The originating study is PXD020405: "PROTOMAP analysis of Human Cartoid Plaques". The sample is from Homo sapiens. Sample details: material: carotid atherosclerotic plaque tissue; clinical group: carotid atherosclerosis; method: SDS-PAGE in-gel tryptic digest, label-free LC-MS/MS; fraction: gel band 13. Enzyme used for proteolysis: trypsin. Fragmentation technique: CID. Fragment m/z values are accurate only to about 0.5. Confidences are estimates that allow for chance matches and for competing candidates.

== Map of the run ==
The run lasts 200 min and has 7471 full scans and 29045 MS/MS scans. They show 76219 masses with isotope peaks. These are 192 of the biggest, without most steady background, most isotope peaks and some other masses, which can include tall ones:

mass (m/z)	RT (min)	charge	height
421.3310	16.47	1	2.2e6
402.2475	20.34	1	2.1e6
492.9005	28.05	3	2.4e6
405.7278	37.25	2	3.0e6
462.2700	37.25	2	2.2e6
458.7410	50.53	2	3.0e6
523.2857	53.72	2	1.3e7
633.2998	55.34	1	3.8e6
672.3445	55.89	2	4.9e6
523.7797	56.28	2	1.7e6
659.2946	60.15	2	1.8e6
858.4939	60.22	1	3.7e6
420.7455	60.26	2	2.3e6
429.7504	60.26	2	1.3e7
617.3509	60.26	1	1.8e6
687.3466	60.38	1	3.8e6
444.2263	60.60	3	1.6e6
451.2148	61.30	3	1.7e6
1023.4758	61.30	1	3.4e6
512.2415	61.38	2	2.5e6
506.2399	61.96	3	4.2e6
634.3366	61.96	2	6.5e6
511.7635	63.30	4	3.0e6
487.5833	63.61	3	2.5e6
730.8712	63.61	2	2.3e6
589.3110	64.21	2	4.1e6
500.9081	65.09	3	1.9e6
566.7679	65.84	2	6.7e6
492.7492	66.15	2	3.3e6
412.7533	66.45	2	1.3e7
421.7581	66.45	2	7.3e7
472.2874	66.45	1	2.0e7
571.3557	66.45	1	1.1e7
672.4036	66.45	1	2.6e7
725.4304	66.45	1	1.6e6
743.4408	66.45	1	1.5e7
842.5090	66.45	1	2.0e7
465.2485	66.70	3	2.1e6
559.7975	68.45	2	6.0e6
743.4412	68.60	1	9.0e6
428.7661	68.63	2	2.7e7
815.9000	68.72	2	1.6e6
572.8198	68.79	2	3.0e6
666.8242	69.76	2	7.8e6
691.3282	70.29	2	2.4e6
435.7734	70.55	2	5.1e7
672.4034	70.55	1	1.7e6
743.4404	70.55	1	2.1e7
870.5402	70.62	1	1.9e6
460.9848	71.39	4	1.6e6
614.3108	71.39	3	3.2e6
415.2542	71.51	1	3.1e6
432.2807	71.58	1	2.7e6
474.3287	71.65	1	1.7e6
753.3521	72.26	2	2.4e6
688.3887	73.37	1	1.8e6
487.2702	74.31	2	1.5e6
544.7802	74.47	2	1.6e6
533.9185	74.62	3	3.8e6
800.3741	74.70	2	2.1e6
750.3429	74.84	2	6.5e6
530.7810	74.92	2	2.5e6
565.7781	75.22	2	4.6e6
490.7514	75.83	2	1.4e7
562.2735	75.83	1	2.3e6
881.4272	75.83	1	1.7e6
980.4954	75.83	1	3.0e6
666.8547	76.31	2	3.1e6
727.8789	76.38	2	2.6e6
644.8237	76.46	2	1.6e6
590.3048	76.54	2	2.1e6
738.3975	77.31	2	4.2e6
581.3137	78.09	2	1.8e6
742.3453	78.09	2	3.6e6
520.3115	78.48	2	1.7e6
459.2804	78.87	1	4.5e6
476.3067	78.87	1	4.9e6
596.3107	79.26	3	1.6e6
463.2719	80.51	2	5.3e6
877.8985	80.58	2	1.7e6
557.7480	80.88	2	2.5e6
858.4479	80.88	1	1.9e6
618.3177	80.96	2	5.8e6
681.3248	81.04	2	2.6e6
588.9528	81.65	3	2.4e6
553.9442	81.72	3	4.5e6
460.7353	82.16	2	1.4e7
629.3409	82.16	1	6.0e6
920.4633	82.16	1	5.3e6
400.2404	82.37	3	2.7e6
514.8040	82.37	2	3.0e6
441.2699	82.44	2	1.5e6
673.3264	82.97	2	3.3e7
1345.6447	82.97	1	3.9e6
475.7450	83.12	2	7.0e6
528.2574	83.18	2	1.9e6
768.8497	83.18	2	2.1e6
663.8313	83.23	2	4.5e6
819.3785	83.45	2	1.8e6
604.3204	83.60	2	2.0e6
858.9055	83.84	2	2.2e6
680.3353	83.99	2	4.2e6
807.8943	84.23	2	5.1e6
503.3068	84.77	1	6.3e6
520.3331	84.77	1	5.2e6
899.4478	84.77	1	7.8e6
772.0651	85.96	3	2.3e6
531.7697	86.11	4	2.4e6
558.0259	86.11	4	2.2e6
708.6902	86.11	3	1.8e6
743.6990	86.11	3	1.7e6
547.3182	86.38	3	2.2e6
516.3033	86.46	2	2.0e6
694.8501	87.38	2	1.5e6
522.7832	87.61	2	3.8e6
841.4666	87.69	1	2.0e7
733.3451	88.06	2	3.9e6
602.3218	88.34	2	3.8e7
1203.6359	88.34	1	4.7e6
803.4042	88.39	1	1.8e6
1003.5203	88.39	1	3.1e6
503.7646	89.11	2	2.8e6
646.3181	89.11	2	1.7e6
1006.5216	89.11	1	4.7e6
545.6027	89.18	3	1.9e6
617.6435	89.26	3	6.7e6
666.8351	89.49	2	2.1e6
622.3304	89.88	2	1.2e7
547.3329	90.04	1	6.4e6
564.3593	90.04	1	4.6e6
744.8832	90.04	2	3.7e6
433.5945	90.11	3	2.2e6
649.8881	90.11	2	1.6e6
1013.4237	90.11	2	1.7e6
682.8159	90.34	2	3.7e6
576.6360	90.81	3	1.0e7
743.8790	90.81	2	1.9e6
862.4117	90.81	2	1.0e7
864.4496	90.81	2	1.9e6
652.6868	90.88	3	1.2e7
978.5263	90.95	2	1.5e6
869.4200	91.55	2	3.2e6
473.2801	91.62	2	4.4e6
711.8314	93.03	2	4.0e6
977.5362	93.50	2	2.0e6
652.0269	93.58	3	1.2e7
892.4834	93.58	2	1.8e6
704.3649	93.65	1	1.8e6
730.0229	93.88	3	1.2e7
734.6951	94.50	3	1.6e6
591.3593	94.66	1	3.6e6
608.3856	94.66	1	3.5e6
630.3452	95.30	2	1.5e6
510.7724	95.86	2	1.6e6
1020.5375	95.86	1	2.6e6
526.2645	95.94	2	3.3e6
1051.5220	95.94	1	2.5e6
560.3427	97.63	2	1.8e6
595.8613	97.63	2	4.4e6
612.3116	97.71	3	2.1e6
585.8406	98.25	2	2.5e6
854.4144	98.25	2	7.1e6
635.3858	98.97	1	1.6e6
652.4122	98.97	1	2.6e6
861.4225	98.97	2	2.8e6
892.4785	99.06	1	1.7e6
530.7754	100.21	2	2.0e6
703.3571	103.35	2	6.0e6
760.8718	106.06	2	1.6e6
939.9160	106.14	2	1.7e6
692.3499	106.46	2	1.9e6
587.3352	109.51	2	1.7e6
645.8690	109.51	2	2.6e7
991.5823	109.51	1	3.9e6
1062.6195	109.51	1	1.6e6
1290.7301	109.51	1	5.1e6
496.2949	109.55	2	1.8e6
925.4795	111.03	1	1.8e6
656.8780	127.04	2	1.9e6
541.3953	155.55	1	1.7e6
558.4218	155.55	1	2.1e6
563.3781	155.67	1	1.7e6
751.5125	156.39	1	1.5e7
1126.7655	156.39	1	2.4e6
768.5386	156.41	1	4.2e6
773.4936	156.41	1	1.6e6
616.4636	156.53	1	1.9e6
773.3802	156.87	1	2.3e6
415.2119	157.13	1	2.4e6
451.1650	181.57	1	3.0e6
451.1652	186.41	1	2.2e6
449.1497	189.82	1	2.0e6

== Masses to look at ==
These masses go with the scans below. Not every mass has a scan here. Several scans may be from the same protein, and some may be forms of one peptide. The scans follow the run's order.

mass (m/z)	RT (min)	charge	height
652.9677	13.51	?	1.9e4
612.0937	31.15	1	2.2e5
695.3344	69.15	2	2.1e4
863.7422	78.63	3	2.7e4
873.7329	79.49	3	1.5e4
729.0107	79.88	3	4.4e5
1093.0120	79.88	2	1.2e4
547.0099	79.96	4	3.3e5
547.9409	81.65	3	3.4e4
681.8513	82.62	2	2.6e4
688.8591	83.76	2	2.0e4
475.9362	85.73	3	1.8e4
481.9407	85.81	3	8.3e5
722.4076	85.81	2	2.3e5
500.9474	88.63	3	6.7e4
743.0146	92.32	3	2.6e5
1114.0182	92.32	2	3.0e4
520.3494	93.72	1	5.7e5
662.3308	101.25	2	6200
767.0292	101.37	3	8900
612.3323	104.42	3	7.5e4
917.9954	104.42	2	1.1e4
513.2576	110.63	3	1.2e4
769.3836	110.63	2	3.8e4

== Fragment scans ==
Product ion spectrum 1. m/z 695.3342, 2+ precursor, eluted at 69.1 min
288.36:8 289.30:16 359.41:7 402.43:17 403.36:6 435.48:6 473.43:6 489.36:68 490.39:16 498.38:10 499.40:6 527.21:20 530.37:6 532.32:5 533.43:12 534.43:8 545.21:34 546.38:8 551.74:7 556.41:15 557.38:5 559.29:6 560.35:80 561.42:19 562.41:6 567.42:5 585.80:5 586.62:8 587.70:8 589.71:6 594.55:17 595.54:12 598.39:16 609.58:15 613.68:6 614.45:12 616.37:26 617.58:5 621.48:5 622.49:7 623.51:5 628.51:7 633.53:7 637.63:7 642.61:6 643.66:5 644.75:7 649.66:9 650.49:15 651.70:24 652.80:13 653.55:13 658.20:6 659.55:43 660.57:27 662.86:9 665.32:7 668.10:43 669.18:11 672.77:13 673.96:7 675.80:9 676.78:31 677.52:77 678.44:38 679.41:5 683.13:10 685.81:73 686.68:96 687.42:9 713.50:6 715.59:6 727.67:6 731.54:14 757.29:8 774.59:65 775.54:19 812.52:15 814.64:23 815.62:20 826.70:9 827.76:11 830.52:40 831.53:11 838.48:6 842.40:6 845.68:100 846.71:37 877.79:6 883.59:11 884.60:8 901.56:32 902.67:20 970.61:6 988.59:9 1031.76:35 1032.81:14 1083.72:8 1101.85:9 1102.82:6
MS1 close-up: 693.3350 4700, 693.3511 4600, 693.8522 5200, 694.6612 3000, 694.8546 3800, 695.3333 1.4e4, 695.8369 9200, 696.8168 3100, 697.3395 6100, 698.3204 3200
Putative peptide: ATDAE(cam)ADVASLNR
Certainty: very likely
Peak labels:
- 288.36: b3
- 289.30: y2
- 359.41: b4
- 402.43: y3
- 403.36: y3 isotope
- 489.36: y4
- 490.39: y4 isotope
- 527.21: b5-H2O
- 545.21: b5
- 546.38: b5 isotope
- 560.35: y5
- 561.42: y5 isotope
- 598.39: b6-H2O
- 609.58: y11++
- 616.37: b6
- 659.55: y6
- 686.68: parent-H2O++
- 713.50: b7-H2O
- 731.54: b7
- 774.59: y7
- 775.54: y7 isotope
- 812.52: b8-H2O
- 830.52: b8
- 831.53: b8 isotope
- 845.68: y8
- 846.71: y8 isotope
- 883.59: b9-H2O
- 884.60: b9-H2O isotope
- 901.56: b9
- 902.67: b9 isotope
- 970.61: b10-H2O
- 988.59: b10
- 1031.76: y9
- 1032.81: y9 isotope
- 1083.72: b11-H2O
- 1101.85: b11

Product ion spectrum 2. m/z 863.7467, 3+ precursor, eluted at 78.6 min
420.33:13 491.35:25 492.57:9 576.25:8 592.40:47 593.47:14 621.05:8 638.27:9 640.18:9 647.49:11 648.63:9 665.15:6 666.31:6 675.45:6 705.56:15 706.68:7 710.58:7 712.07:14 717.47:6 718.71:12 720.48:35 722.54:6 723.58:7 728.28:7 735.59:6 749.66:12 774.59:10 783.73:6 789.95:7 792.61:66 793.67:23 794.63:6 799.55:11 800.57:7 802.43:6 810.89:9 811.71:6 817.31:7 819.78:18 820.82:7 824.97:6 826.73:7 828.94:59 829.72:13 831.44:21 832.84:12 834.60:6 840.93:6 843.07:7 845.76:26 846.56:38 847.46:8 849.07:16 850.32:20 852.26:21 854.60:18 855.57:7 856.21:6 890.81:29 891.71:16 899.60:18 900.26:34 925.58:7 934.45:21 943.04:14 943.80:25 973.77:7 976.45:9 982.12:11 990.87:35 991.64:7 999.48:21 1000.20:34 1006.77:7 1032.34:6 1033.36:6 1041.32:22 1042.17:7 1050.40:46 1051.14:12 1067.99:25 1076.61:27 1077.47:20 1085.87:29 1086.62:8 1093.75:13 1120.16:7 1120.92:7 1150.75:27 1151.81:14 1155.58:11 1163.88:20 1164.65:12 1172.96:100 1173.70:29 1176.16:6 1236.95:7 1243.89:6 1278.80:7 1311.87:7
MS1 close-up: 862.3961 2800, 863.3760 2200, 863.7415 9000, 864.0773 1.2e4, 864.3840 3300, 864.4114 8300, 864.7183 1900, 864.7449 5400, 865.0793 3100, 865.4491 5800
Putative peptide: KGGSYTQAASSDSAQGSDVSLTAC(pam)KV
Certainty: very likely
Peak labels:
- 420.33: y3
- 491.35: y4
- 592.40: y5
- 593.47: y5 isotope
- 621.05: b13++
- 640.18: y12++
- 675.45: y13++
- 705.56: y6
- 706.68: y6 isotope
- 720.48: b15++
- 722.54: b7
- 774.59: y7-H2O
- 792.61: y7
- 846.56: b9-H2O
- 847.46: b9-H2O isotope
- 850.32: b18++
- 943.04: b20++
- 990.87: b21-H2O++
- 999.48: b21++
- 1006.77: y9
- 1050.40: b22++
- 1076.61: y10-NH3 or b23-H2O++
- 1085.87: b23++
- 1093.75: y10
- 1150.75: y11
- 1151.81: y11 isotope
- 1163.88: b24-H2O++
- 1172.96: b24++
- 1236.95: b25++
- 1278.80: y12
- 1311.87: b14

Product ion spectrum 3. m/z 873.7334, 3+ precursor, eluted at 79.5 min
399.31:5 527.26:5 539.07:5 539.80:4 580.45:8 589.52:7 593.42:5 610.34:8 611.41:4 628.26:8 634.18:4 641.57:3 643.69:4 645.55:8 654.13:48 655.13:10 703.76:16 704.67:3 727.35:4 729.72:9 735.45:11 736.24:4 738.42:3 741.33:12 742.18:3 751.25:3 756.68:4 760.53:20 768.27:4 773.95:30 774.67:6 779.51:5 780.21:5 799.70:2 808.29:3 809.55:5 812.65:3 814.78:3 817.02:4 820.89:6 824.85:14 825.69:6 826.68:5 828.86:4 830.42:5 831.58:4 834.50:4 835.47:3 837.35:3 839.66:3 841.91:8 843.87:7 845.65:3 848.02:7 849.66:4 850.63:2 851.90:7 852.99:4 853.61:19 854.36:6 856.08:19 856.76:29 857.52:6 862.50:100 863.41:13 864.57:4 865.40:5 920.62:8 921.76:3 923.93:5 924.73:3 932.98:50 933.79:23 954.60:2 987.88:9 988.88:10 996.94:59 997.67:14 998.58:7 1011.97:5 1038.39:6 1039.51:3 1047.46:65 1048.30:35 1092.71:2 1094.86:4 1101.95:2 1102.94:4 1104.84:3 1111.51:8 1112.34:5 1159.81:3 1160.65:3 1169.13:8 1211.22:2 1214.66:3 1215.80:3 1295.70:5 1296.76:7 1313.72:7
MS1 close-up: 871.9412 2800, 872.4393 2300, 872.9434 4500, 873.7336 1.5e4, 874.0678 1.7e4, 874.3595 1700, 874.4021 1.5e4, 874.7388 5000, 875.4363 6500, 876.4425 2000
Putative peptide: DGED(-h2o)QTQDTELVETRPAGDGTFQK
Certainty: long shot
Competing matches: D(-h2o)GEDQTQDTELVETRPAGDGTFQK (long shot); DGEDQT(-h2o)QDTELVETRPAGDGTFQK (long shot); DGE(-h2o)DQTQDTELVETRPAGDGTFQK (long shot)
Peak labels (best match):
- 527.26: b5
- 580.45: y5
- 610.34: b6-H2O
- 611.41: b6-H2O isotope
- 628.26: b6
- 654.13: y12++
- 703.76: y13++
- 741.33: y20+++
- 824.85: y15++
- 920.62: y9
- 921.76: y9 isotope
- 996.94: y18++
- 1047.46: y19++

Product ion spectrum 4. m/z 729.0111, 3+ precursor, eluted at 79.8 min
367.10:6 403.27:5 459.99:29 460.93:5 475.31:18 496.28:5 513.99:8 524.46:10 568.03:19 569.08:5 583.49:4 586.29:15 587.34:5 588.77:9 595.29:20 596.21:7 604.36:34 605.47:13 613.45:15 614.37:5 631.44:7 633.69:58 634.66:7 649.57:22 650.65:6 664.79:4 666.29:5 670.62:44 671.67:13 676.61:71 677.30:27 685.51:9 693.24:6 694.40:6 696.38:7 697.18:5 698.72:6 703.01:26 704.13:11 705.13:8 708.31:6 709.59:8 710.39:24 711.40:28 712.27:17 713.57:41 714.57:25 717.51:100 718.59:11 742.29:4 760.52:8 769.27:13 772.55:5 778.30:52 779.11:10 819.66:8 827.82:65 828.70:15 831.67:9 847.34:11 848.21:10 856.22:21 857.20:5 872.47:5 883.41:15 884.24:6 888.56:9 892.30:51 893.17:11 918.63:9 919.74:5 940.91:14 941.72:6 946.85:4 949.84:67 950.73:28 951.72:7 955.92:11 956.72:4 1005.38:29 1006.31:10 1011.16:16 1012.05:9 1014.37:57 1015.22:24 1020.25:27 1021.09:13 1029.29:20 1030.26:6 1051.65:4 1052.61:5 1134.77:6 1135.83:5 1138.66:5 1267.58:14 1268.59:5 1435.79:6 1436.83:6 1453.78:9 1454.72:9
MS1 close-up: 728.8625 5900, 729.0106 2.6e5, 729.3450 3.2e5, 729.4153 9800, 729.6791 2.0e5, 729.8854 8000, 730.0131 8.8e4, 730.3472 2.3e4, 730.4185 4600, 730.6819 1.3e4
Putative peptide: GTEDEVEKYSESVKEAQEK
Certainty: near certain
Peak labels:
- 403.27: b4
- 459.99: y8++
- 475.31: y4
- 524.46: y9++
- 568.03: y10++
- 586.29: y5-H2O
- 604.36: y5
- 605.47: y5 isotope
- 633.69: y16+++
- 649.57: y11++
- 676.61: y17+++
- 713.57: y12++
- 742.29: b7-H2O
- 778.30: y13++
- 827.82: y14++
- 831.67: y7
- 856.22: b15++
- 888.56: b8
- 892.30: y15++
- 918.63: y8
- 919.74: y8 isotope
- 949.84: y16++
- 955.92: b17++
- 1011.16: b18-H2O++
- 1014.37: y17++
- 1020.25: b18++
- 1051.65: b9
- 1138.66: b10
- 1267.58: b11
- 1268.59: b11 isotope
- 1453.78: b13
- 1454.72: b13 isotope

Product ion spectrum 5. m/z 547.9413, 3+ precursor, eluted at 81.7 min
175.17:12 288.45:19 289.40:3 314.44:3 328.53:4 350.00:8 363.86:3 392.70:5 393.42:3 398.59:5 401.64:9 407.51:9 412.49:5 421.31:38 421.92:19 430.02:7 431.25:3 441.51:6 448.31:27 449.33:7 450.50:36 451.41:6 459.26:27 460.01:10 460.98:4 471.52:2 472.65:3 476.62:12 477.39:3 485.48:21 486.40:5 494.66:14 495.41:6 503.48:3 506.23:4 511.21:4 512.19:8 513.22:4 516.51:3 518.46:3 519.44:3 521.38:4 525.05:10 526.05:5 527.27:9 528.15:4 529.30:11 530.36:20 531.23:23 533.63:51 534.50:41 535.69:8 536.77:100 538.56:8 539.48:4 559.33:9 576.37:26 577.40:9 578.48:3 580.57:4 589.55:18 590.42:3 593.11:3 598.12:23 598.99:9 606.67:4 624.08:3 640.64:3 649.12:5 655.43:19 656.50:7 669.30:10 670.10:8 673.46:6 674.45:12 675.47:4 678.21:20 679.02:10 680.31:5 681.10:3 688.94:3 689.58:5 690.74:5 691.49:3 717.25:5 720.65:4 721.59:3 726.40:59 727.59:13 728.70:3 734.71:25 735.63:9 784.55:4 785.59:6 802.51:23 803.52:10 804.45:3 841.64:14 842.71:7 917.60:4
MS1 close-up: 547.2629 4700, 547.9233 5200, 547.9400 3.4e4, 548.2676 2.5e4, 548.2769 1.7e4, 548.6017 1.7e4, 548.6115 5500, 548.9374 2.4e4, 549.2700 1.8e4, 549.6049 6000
Putative peptide: SQ(deam)TLLEQHQQC(cam)LR
Certainty: toss-up
Competing matches: SQTLLEQ(deam)HQQC(cam)LR (long shot)
Peak labels (best match):
- 175.17: y1
- 288.45: y2
- 401.64: b7++
- 421.31: y6++
- 448.31: y3
- 449.33: y3 isotope
- 485.48: y7++
- 525.05: b9-H2O++
- 533.63: b9++
- 559.33: y4-NH3
- 576.37: y4
- 577.40: y4 isotope
- 655.43: b6-H2O
- 656.50: b6-H2O isotope
- 673.46: b6
- 678.21: b11++
- 734.71: b12++
- 841.64: y6
- 842.71: y6 isotope

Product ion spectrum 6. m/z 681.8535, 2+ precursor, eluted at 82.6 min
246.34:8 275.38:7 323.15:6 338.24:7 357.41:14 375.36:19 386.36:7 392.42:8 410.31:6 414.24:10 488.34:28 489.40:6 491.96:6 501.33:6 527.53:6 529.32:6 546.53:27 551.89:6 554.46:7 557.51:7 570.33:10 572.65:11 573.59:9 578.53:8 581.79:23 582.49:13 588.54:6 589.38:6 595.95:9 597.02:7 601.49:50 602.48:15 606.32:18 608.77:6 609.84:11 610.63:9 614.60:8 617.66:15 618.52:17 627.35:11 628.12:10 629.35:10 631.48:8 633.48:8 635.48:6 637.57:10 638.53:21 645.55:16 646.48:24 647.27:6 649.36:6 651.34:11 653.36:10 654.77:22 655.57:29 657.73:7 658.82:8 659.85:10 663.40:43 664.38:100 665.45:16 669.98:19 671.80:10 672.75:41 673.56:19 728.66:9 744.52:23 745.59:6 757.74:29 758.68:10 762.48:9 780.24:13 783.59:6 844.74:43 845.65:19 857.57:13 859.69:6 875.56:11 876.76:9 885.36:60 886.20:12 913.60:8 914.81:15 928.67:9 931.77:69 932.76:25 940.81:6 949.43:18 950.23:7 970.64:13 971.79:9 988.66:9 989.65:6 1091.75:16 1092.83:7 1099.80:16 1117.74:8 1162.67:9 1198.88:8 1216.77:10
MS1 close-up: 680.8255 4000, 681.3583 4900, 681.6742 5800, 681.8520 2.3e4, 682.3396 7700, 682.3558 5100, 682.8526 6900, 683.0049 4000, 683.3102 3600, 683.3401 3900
Putative peptide: EAAC(cam)SSGVLLEVK
Certainty: near certain
Peak labels:
- 246.34: y2
- 357.41: y3-H2O
- 375.36: y3
- 414.24: b4-H2O
- 488.34: y4
- 489.40: y4 isotope
- 501.33: b5-H2O
- 546.53: y10++
- 601.49: y5
- 602.48: y5 isotope
- 606.32: b6
- 617.66: y12++
- 663.40: b7
- 672.75: parent-H2O++
- 744.52: b8-H2O
- 745.59: b8-H2O isotope
- 757.74: y7
- 758.68: y7 isotope
- 762.48: b8
- 844.74: y8
- 845.65: y8 isotope
- 857.57: b9-H2O
- 875.56: b9
- 913.60: y9-H2O
- 931.77: y9
- 932.76: y9 isotope
- 970.64: b10-H2O
- 971.79: b10-H2O isotope
- 988.66: b10
- 989.65: b10 isotope
- 1091.75: y10
- 1092.83: y10 isotope
- 1117.74: b11
- 1162.67: y11
- 1216.77: b12 or y12-NH3

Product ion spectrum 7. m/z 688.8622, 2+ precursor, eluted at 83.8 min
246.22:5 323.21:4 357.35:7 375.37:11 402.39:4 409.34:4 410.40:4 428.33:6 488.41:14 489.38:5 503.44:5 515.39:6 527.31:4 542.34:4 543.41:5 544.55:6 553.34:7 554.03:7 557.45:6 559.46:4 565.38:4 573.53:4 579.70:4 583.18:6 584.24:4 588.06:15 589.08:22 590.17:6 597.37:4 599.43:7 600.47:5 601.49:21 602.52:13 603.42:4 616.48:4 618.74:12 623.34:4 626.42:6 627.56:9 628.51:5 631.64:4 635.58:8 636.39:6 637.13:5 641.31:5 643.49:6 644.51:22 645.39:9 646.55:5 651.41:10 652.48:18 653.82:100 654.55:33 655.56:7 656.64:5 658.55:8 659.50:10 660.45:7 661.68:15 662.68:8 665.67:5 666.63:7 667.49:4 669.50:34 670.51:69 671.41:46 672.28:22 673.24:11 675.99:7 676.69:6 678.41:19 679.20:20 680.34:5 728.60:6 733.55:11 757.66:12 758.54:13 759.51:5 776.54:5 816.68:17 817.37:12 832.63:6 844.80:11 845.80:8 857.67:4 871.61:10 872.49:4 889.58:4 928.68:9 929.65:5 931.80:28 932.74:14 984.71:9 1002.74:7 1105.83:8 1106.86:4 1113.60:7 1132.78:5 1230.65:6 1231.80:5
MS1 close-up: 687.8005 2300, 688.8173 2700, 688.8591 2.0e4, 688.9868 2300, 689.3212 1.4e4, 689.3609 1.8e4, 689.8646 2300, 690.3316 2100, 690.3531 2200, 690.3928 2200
Compared with scan 6, this peptide measures about 14.02 Da heavier. The peaks in common include that scan's y2, y3, y4, y5, y7 and y9. Shifted by that mass: scan 6's b8 to 776.54, b9 to 889.58, b10 to 1002.74, y10 to 1105.83.
Putative peptide: EAAC(pam)SSGVLLEVK
Certainty: likely
Peak labels:
- 246.22: y2
- 357.35: y3-H2O
- 375.37: y3
- 428.33: b4-H2O
- 488.41: y4
- 489.38: y4 isotope
- 515.39: b5-H2O
- 589.08: y11++
- 601.49: y5
- 757.66: y7
- 776.54: b8
- 871.61: b9-H2O
- 872.49: b9-H2O isotope
- 889.58: b9
- 931.80: y9
- 932.74: y9 isotope
- 1002.74: b10
- 1105.83: y10
- 1106.86: y10 isotope
- 1113.60: b11-H2O
- 1230.65: b12
- 1231.80: b12 isotope

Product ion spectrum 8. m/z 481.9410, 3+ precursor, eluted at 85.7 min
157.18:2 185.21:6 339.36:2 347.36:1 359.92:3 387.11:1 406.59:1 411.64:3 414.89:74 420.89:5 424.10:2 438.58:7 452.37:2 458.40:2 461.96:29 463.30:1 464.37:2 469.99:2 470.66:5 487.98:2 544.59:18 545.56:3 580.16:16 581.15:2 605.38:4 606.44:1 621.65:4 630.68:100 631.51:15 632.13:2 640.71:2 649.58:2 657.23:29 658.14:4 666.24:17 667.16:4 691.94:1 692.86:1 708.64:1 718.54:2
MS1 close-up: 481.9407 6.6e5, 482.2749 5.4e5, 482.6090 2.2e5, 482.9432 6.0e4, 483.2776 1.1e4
Putative peptide: LATALQKLEEAEK
Certainty: near certain
Peak labels:
- 157.18: a2
- 185.21: b2
- 339.36: b4-H2O
- 359.92: y6++
- 414.89: y7-H2O++ or y11-H2O+++
- 424.10: y7++
- 458.40: y4-H2O
- 544.59: y9++
- 580.16: y10++
- 605.38: y5
- 606.44: y5 isotope
- 630.68: y11++
- 657.23: y12-H2O++ or y12-NH3++
- 666.24: y12++

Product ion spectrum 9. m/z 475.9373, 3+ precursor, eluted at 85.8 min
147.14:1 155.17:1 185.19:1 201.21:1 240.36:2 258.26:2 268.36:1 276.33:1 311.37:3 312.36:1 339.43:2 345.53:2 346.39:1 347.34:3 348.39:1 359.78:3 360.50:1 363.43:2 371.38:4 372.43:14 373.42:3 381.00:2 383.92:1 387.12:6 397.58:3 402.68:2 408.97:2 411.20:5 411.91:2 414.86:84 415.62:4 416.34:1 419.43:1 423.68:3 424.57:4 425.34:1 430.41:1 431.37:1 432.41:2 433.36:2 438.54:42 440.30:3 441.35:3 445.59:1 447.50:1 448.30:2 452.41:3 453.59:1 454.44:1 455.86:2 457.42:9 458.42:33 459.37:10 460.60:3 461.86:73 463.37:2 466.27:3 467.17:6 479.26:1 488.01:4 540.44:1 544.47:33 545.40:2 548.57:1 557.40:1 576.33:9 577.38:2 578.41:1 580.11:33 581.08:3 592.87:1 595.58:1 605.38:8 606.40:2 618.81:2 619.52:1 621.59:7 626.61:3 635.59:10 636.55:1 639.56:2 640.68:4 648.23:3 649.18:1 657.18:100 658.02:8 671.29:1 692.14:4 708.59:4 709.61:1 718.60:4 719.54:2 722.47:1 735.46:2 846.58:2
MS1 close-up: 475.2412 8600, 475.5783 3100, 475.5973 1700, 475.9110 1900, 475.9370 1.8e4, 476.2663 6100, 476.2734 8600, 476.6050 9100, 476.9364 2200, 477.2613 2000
Relative to scan 8, this peptide measures about 18.01 Da lighter. Shared peaks include that scan's y5, y6++, y9++ and y10++. Moved by the same mass, divided by the ion's charge: scan 8's y11++ to 621.59, y12++ to 657.18.
Putative peptide: LAT(-h2o)ALQKLEEAEK
Certainty: very likely
Peak labels:
- 339.43: b4
- 347.34: y3
- 359.78: y6++
- 414.86: y11+++
- 438.54: y12+++
- 452.41: b5
- 488.01: y8++
- 544.47: y9++
- 580.11: y10++
- 605.38: y5
- 606.40: y5 isotope
- 621.59: y11++
- 640.68: b12++
- 657.18: y12++
- 708.59: b7
- 709.61: b7 isotope
- 718.60: y6
- 719.54: y6 isotope

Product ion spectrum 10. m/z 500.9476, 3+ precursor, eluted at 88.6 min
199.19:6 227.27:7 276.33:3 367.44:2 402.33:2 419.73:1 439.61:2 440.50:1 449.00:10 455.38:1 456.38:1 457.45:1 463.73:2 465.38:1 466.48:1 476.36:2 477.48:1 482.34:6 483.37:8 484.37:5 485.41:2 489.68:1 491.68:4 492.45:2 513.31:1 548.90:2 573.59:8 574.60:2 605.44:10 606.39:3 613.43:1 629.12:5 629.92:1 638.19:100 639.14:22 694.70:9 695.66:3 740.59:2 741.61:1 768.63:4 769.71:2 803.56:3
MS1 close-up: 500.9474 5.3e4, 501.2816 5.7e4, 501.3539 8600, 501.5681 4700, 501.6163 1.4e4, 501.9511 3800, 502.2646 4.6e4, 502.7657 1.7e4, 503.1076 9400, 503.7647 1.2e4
Putative peptide: LLEEK(ac)LKEAETR
Certainty: toss-up
Competing matches: LLEEKLK(ac)EAETR (long shot)
Peak labels (best match):
- 227.27: b2
- 276.33: y2
- 449.00: b7++
- 476.36: y4
- 485.41: b4
- 573.59: y9++
- 605.44: y5
- 606.39: y5 isotope
- 629.12: y10-H2O++
- 638.19: y10++
- 694.70: y11++
- 768.63: b6
- 769.71: b6 isotope

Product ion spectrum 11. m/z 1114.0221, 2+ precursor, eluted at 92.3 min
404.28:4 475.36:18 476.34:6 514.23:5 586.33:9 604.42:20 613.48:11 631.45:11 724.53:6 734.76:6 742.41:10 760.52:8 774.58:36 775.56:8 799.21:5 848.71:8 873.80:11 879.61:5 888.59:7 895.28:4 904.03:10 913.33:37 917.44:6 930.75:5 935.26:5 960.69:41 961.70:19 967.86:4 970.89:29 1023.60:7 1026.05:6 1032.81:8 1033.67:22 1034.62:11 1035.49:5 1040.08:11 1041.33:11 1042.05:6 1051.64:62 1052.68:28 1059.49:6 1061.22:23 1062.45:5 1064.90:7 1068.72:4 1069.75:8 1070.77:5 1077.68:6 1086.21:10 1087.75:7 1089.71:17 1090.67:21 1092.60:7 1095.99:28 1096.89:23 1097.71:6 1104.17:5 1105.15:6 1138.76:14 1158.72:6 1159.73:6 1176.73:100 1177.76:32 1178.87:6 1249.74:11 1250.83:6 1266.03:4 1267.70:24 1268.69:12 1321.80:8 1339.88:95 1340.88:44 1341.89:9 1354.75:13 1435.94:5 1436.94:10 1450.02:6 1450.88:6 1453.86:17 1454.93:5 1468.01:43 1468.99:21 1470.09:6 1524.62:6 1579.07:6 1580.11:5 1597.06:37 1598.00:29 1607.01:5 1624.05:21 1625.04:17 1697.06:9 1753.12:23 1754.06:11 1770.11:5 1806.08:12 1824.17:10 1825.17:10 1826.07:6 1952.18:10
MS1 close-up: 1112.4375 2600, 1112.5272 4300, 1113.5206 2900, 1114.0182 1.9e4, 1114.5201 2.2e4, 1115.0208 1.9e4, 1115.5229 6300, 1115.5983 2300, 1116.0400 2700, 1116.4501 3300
Relative to scan 4, the neutral mass is about 42.02 Da heavier. Recurring here: that scan's b8, b9, b10, b11, b13, y4 and y5. Shifted by that mass, divided by the ion's charge: that scan's b18++ to 1041.33, y7 to 873.80, y8 to 960.69, y12++ to 734.76, y13++ to 799.21.
Putative peptide: GTEDEVEKYSESVK(ac)EAQEK
Certainty: very likely
Peak labels:
- 404.28: y3
- 475.36: y4
- 476.34: y4 isotope
- 514.23: b5-H2O
- 604.42: y5
- 613.48: b6-H2O
- 631.45: b6
- 734.76: y12++
- 742.41: b7-H2O
- 760.52: b7
- 774.58: y6
- 775.56: y6 isotope
- 799.21: y13++
- 848.71: y14++
- 873.80: y7
- 888.59: b8
- 913.33: y15++
- 960.69: y8
- 961.70: y8 isotope
- 970.89: y16++
- 1023.60: a9
- 1033.67: b9-H2O
- 1041.33: b18++
- 1051.64: b9
- 1052.68: b9 isotope
- 1089.71: y9
- 1105.15: parent-H2O++
- 1138.76: b10
- 1158.72: y10-H2O
- 1176.73: y10
- 1177.76: y10 isotope
- 1249.74: b11-H2O
- 1250.83: b11-H2O isotope
- 1267.70: b11
- 1268.69: b11 isotope
- 1321.80: y11-H2O
- 1339.88: y11
- 1340.88: y11 isotope
- 1354.75: b12
- 1435.94: b13-H2O
- 1450.02: y12-H2O
- 1453.86: b13
- 1454.93: b13 isotope
- 1468.01: y12
- 1468.99: y12 isotope
- 1579.07: y13-H2O
- 1580.11: y13-H2O isotope
- 1597.06: y13
- 1598.00: y13 isotope
- 1607.01: b14-NH3
- 1624.05: b14
- 1625.04: b14 isotope
- 1753.12: b15
- 1754.06: b15 isotope
- 1806.08: b16-H2O
- 1824.17: b16
- 1952.18: b17

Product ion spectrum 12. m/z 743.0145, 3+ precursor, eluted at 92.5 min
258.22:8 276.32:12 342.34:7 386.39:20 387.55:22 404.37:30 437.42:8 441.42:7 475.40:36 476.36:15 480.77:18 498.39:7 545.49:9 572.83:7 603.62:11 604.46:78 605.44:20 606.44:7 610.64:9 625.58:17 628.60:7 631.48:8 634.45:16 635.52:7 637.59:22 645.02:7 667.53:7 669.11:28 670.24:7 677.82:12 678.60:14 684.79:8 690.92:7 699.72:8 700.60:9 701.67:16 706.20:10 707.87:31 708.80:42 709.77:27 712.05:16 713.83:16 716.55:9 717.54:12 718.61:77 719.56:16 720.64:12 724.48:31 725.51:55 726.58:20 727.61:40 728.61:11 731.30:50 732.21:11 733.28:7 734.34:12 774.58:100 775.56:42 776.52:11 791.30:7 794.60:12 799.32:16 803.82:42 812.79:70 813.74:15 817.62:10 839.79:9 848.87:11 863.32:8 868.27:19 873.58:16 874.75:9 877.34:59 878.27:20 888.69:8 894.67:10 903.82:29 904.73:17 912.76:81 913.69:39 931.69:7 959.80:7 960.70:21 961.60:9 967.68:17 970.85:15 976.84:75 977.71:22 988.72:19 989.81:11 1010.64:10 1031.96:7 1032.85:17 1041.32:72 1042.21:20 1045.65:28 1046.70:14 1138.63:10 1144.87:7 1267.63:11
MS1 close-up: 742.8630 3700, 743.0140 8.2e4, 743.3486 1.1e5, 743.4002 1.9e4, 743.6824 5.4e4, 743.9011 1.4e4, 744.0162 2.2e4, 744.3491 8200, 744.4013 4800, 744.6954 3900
Same neutral mass as scan 11, in a different charge state and at about the same time. The peaks in common include scan 11's y4, y5, y6, y7, y8, y13++, y14++ and y16++.
Putative peptide: GTEDEVEKYSESVK(ac)EAQEK
Certainty: very likely
Peak labels:
- 258.22: y2-H2O
- 276.32: y2
- 404.37: y3
- 437.42: y7++
- 475.40: y4
- 476.36: y4 isotope
- 545.49: y9++
- 604.46: y5
- 605.44: y5 isotope
- 625.58: b11-H2O++
- 631.48: b6
- 634.45: b11++
- 677.82: b12++
- 724.48: y18+++
- 727.61: b13++
- 774.58: y6
- 775.56: y6 isotope
- 799.32: y13++
- 812.79: b14++
- 848.87: y14++
- 873.58: y7
- 874.75: y7 isotope
- 877.34: b15++
- 888.69: b8
- 912.76: b16++
- 960.70: y8
- 961.60: y8 isotope
- 970.85: y16++
- 976.84: b17++
- 1041.32: b18++
- 1138.63: b10
- 1267.63: b11

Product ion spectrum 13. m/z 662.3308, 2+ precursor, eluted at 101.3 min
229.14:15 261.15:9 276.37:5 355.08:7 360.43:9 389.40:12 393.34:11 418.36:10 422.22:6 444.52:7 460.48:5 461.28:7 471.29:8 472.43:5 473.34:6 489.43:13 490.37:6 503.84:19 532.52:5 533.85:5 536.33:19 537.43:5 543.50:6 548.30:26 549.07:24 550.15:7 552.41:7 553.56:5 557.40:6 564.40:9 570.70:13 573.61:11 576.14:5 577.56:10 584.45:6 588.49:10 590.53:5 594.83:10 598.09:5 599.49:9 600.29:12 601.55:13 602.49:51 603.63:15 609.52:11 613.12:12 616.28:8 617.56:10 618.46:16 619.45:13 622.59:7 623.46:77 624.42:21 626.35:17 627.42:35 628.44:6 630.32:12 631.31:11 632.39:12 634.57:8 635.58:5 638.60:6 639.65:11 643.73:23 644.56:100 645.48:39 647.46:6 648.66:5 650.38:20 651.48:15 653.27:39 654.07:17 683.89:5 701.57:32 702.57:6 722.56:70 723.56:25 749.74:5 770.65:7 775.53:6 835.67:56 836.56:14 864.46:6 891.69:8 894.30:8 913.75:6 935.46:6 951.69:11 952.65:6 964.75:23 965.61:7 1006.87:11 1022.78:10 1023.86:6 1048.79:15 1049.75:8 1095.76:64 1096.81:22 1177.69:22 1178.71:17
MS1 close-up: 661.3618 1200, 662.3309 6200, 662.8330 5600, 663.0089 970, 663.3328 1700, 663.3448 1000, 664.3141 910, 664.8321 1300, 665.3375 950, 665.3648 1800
Putative peptide: VEMEIVSM(ox)LEK
Certainty: near certain
Peak labels:
- 276.37: y2
- 360.43: b3
- 389.40: y3
- 471.29: b4-H2O
- 489.43: b4
- 490.37: b4 isotope
- 536.33: y4
- 537.43: y4 isotope
- 584.45: b5-H2O
- 602.49: b5
- 603.63: b5 isotope
- 613.12: y10++
- 623.46: y5
- 624.42: y5 isotope
- 653.27: parent-H2O++
- 701.57: b6
- 702.57: b6 isotope
- 722.56: y6
- 723.56: y6 isotope
- 770.65: b7-H2O
- 835.67: y7
- 836.56: y7 isotope
- 935.46: b8
- 964.75: y8
- 965.61: y8 isotope
- 1048.79: b9
- 1049.75: b9 isotope
- 1095.76: y9
- 1096.81: y9 isotope
- 1177.69: b10
- 1178.71: b10 isotope

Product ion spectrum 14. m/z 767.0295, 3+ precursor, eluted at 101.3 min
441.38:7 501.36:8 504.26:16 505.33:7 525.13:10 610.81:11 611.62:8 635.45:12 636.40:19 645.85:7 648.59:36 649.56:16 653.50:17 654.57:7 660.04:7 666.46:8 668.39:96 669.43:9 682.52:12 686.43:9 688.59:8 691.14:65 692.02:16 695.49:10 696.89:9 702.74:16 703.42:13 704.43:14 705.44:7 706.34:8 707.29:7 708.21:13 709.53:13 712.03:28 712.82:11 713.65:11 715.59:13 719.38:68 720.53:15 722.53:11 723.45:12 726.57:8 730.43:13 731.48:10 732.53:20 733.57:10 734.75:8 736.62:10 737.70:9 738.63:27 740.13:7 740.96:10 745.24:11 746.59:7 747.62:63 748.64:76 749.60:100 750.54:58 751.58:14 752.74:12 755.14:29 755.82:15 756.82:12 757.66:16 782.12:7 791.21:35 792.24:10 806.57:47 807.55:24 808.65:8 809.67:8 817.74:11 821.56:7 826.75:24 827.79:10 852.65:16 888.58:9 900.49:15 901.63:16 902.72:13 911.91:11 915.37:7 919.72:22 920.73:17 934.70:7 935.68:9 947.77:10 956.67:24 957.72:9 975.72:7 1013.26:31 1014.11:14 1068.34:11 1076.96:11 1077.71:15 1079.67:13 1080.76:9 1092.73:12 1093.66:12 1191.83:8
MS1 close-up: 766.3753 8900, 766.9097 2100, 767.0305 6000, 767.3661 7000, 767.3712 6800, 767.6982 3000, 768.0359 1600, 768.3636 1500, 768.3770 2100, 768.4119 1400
Putative peptide: QGEYGLASIC(cam)N(deam)GGGGASAM(ox)LIQK
Certainty: long shot
Competing matches: Q(deam)GEYGLASIC(cam)NGGGGASAM(ox)LIQK (long shot)
Peak labels (best match):
- 501.36: y4
- 525.13: y11++
- 645.85: b13-H2O++
- 648.59: y5
- 649.56: y5 isotope
- 691.14: y14++
- 712.03: b15++
- 719.38: b7 or y6
- 747.62: y15++ or b16++
- 791.21: y16++ or b17++
- 806.57: y7 or b8
- 826.75: y17++ or b18++
- 901.63: b9-H2O
- 911.91: y19++
- 919.72: b9
- 934.70: y9
- 956.67: b20++
- 1013.26: b21++
- 1079.67: b10
- 1080.76: b10 isotope

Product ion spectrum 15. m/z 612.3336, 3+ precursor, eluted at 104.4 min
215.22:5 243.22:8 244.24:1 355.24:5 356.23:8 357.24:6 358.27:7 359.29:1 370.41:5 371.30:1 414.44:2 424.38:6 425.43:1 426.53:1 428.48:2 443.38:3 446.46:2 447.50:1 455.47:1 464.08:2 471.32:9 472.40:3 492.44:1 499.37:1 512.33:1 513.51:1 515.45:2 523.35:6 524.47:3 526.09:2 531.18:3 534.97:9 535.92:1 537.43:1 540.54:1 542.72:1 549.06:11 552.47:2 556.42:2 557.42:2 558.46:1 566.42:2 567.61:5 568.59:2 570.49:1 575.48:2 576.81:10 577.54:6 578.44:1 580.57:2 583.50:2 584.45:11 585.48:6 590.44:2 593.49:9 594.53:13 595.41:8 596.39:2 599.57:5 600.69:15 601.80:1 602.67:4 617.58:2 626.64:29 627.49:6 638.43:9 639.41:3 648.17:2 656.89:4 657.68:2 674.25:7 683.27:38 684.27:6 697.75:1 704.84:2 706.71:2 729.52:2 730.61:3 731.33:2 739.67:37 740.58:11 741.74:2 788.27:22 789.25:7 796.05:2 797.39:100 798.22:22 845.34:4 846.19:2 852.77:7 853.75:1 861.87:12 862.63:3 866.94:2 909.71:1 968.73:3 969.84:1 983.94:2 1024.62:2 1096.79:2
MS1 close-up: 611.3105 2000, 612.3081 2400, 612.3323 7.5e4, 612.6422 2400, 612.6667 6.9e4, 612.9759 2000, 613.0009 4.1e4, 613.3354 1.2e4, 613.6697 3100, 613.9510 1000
Putative peptide: LEDLIVKDGLTDVYNK
Certainty: near certain
Peak labels:
- 215.22: a2
- 243.22: b2
- 358.27: b3
- 359.29: b3 isotope
- 370.41: y6++
- 424.38: y3
- 425.43: y3 isotope
- 443.38: a4
- 471.32: b4
- 472.40: b4 isotope
- 523.35: y4
- 549.06: b10++
- 556.42: a5
- 576.81: y10++
- 584.45: b5
- 599.57: b11++
- 626.64: y11++
- 638.43: y5
- 639.41: y5 isotope
- 656.89: b12++
- 683.27: y12++
- 706.71: b13++
- 739.67: y13++
- 788.27: b14++ or y14-H2O++
- 797.39: y14++
- 861.87: y15++
- 1096.79: b10

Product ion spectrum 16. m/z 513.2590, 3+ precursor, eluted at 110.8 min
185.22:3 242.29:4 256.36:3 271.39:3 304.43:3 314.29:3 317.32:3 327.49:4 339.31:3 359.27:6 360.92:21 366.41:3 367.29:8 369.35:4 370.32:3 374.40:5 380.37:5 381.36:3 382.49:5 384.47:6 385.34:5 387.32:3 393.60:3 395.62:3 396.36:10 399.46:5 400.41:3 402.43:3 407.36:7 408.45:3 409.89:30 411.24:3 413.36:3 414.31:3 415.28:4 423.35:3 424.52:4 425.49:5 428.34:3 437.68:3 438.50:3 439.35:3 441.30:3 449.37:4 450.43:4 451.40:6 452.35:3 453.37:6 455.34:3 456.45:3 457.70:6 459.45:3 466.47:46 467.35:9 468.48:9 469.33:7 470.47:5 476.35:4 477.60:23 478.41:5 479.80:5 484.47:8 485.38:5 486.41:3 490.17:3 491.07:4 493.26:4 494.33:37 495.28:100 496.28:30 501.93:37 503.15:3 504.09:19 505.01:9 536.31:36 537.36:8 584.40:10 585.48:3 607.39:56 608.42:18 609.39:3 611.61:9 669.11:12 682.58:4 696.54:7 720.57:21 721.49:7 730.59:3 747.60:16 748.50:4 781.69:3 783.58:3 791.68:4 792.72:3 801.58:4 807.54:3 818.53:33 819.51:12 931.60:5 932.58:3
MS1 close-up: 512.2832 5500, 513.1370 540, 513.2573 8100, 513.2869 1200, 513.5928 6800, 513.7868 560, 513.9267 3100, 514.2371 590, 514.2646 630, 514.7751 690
Putative peptide: SNDPVAYALAEM(ox)LK
Certainty: near certain
Peak labels:
- 317.32: b3
- 360.92: y6++
- 396.36: y7++ or b4-H2O
- 407.36: y3
- 409.89: b8++
- 414.31: b4
- 466.47: b9++
- 495.28: b5-H2O
- 501.93: b10++
- 536.31: y4
- 537.36: y4 isotope
- 584.40: b6
- 585.48: b6 isotope
- 607.39: y5
- 608.42: y5 isotope
- 611.61: y11++
- 669.11: y12++
- 720.57: y6
- 721.49: y6 isotope
- 747.60: b7
- 748.50: b7 isotope
- 818.53: b8
- 819.51: b8 isotope
- 931.60: b9
- 932.58: b9 isotope

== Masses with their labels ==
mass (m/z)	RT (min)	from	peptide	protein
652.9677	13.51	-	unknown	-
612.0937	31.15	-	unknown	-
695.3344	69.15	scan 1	ATDAE(cam)ADVASLNR	TPM2 (or a close relative)
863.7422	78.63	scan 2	KGGSYTQAASSDSAQGSDVSLTAC(pam)KV	HLA-A
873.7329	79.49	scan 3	DGED(-h2o)QTQDTELVETRPAGDGTFQK (site uncertain)	HLA-A (or a close relative)
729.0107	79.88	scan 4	GTEDEVEKYSESVKEAQEK	TPM2
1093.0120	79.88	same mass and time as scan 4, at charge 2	GTEDEVEKYSESVKEAQEK	TPM2
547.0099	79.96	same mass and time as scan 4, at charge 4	GTEDEVEKYSESVKEAQEK	TPM2
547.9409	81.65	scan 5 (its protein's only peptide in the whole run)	SQ(deam)TLLEQHQQC(cam)LR (uncertain)	EVC2, if the peptide is right (rests on one peptide)
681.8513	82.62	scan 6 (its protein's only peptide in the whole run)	EAAC(cam)SSGVLLEVK	FST (rests on one peptide)
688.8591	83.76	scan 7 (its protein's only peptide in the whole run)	EAAC(pam)SSGVLLEVK (uncertain)	FST, if the peptide is right (rests on one peptide)
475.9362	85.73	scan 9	LAT(-h2o)ALQKLEEAEK	TPM2 (or a close relative)
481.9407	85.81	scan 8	LATALQKLEEAEK	TPM2 (or a close relative)
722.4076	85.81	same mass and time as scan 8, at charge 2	LATALQKLEEAEK	TPM2 (or a close relative)
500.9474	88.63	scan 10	LLEEK(ac)LKEAETR (site uncertain)	TPM2
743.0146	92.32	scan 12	GTEDEVEKYSESVK(ac)EAQEK	TPM2
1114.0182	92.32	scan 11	GTEDEVEKYSESVK(ac)EAQEK	TPM2
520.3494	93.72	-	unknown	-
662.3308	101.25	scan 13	VEMEIVSM(ox)LEK	TMOD1
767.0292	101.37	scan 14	QGEYGLASIC(cam)N(deam)GGGGASAM(ox)LIQK (only a guess)	ACAT1, if the peptide is right
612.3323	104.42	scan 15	LEDLIVKDGLTDVYNK	ACAT1
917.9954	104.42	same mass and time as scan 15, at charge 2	LEDLIVKDGLTDVYNK	ACAT1
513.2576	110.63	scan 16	SNDPVAYALAEM(ox)LK	TMOD1
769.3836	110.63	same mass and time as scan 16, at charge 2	SNDPVAYALAEM(ox)LK	TMOD1

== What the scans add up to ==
- Scans 1, 4, 8, 9, 10, 11 and 12: 4 peptides of Tropomyosin beta chain (TPM2, P07951). These scans cover residues 52-70, 78-90, 106-118 and 227-238 of its 284 residues. 2 of the peptides could also come from a close relative.
- Scans 2 and 3: 2 peptides of HLA class I histocompatibility antigen, A alpha chain (HLA-A, P04439). These scans cover residues 244-267 and 340-365 of its 365 residues. 1 of the peptides could also come from a close relative.
- Scans 13 and 16: 2 peptides of Tropomodulin-1 (TMOD1, P28289). These scans cover residues 236-249 and 298-308 of its 359 residues.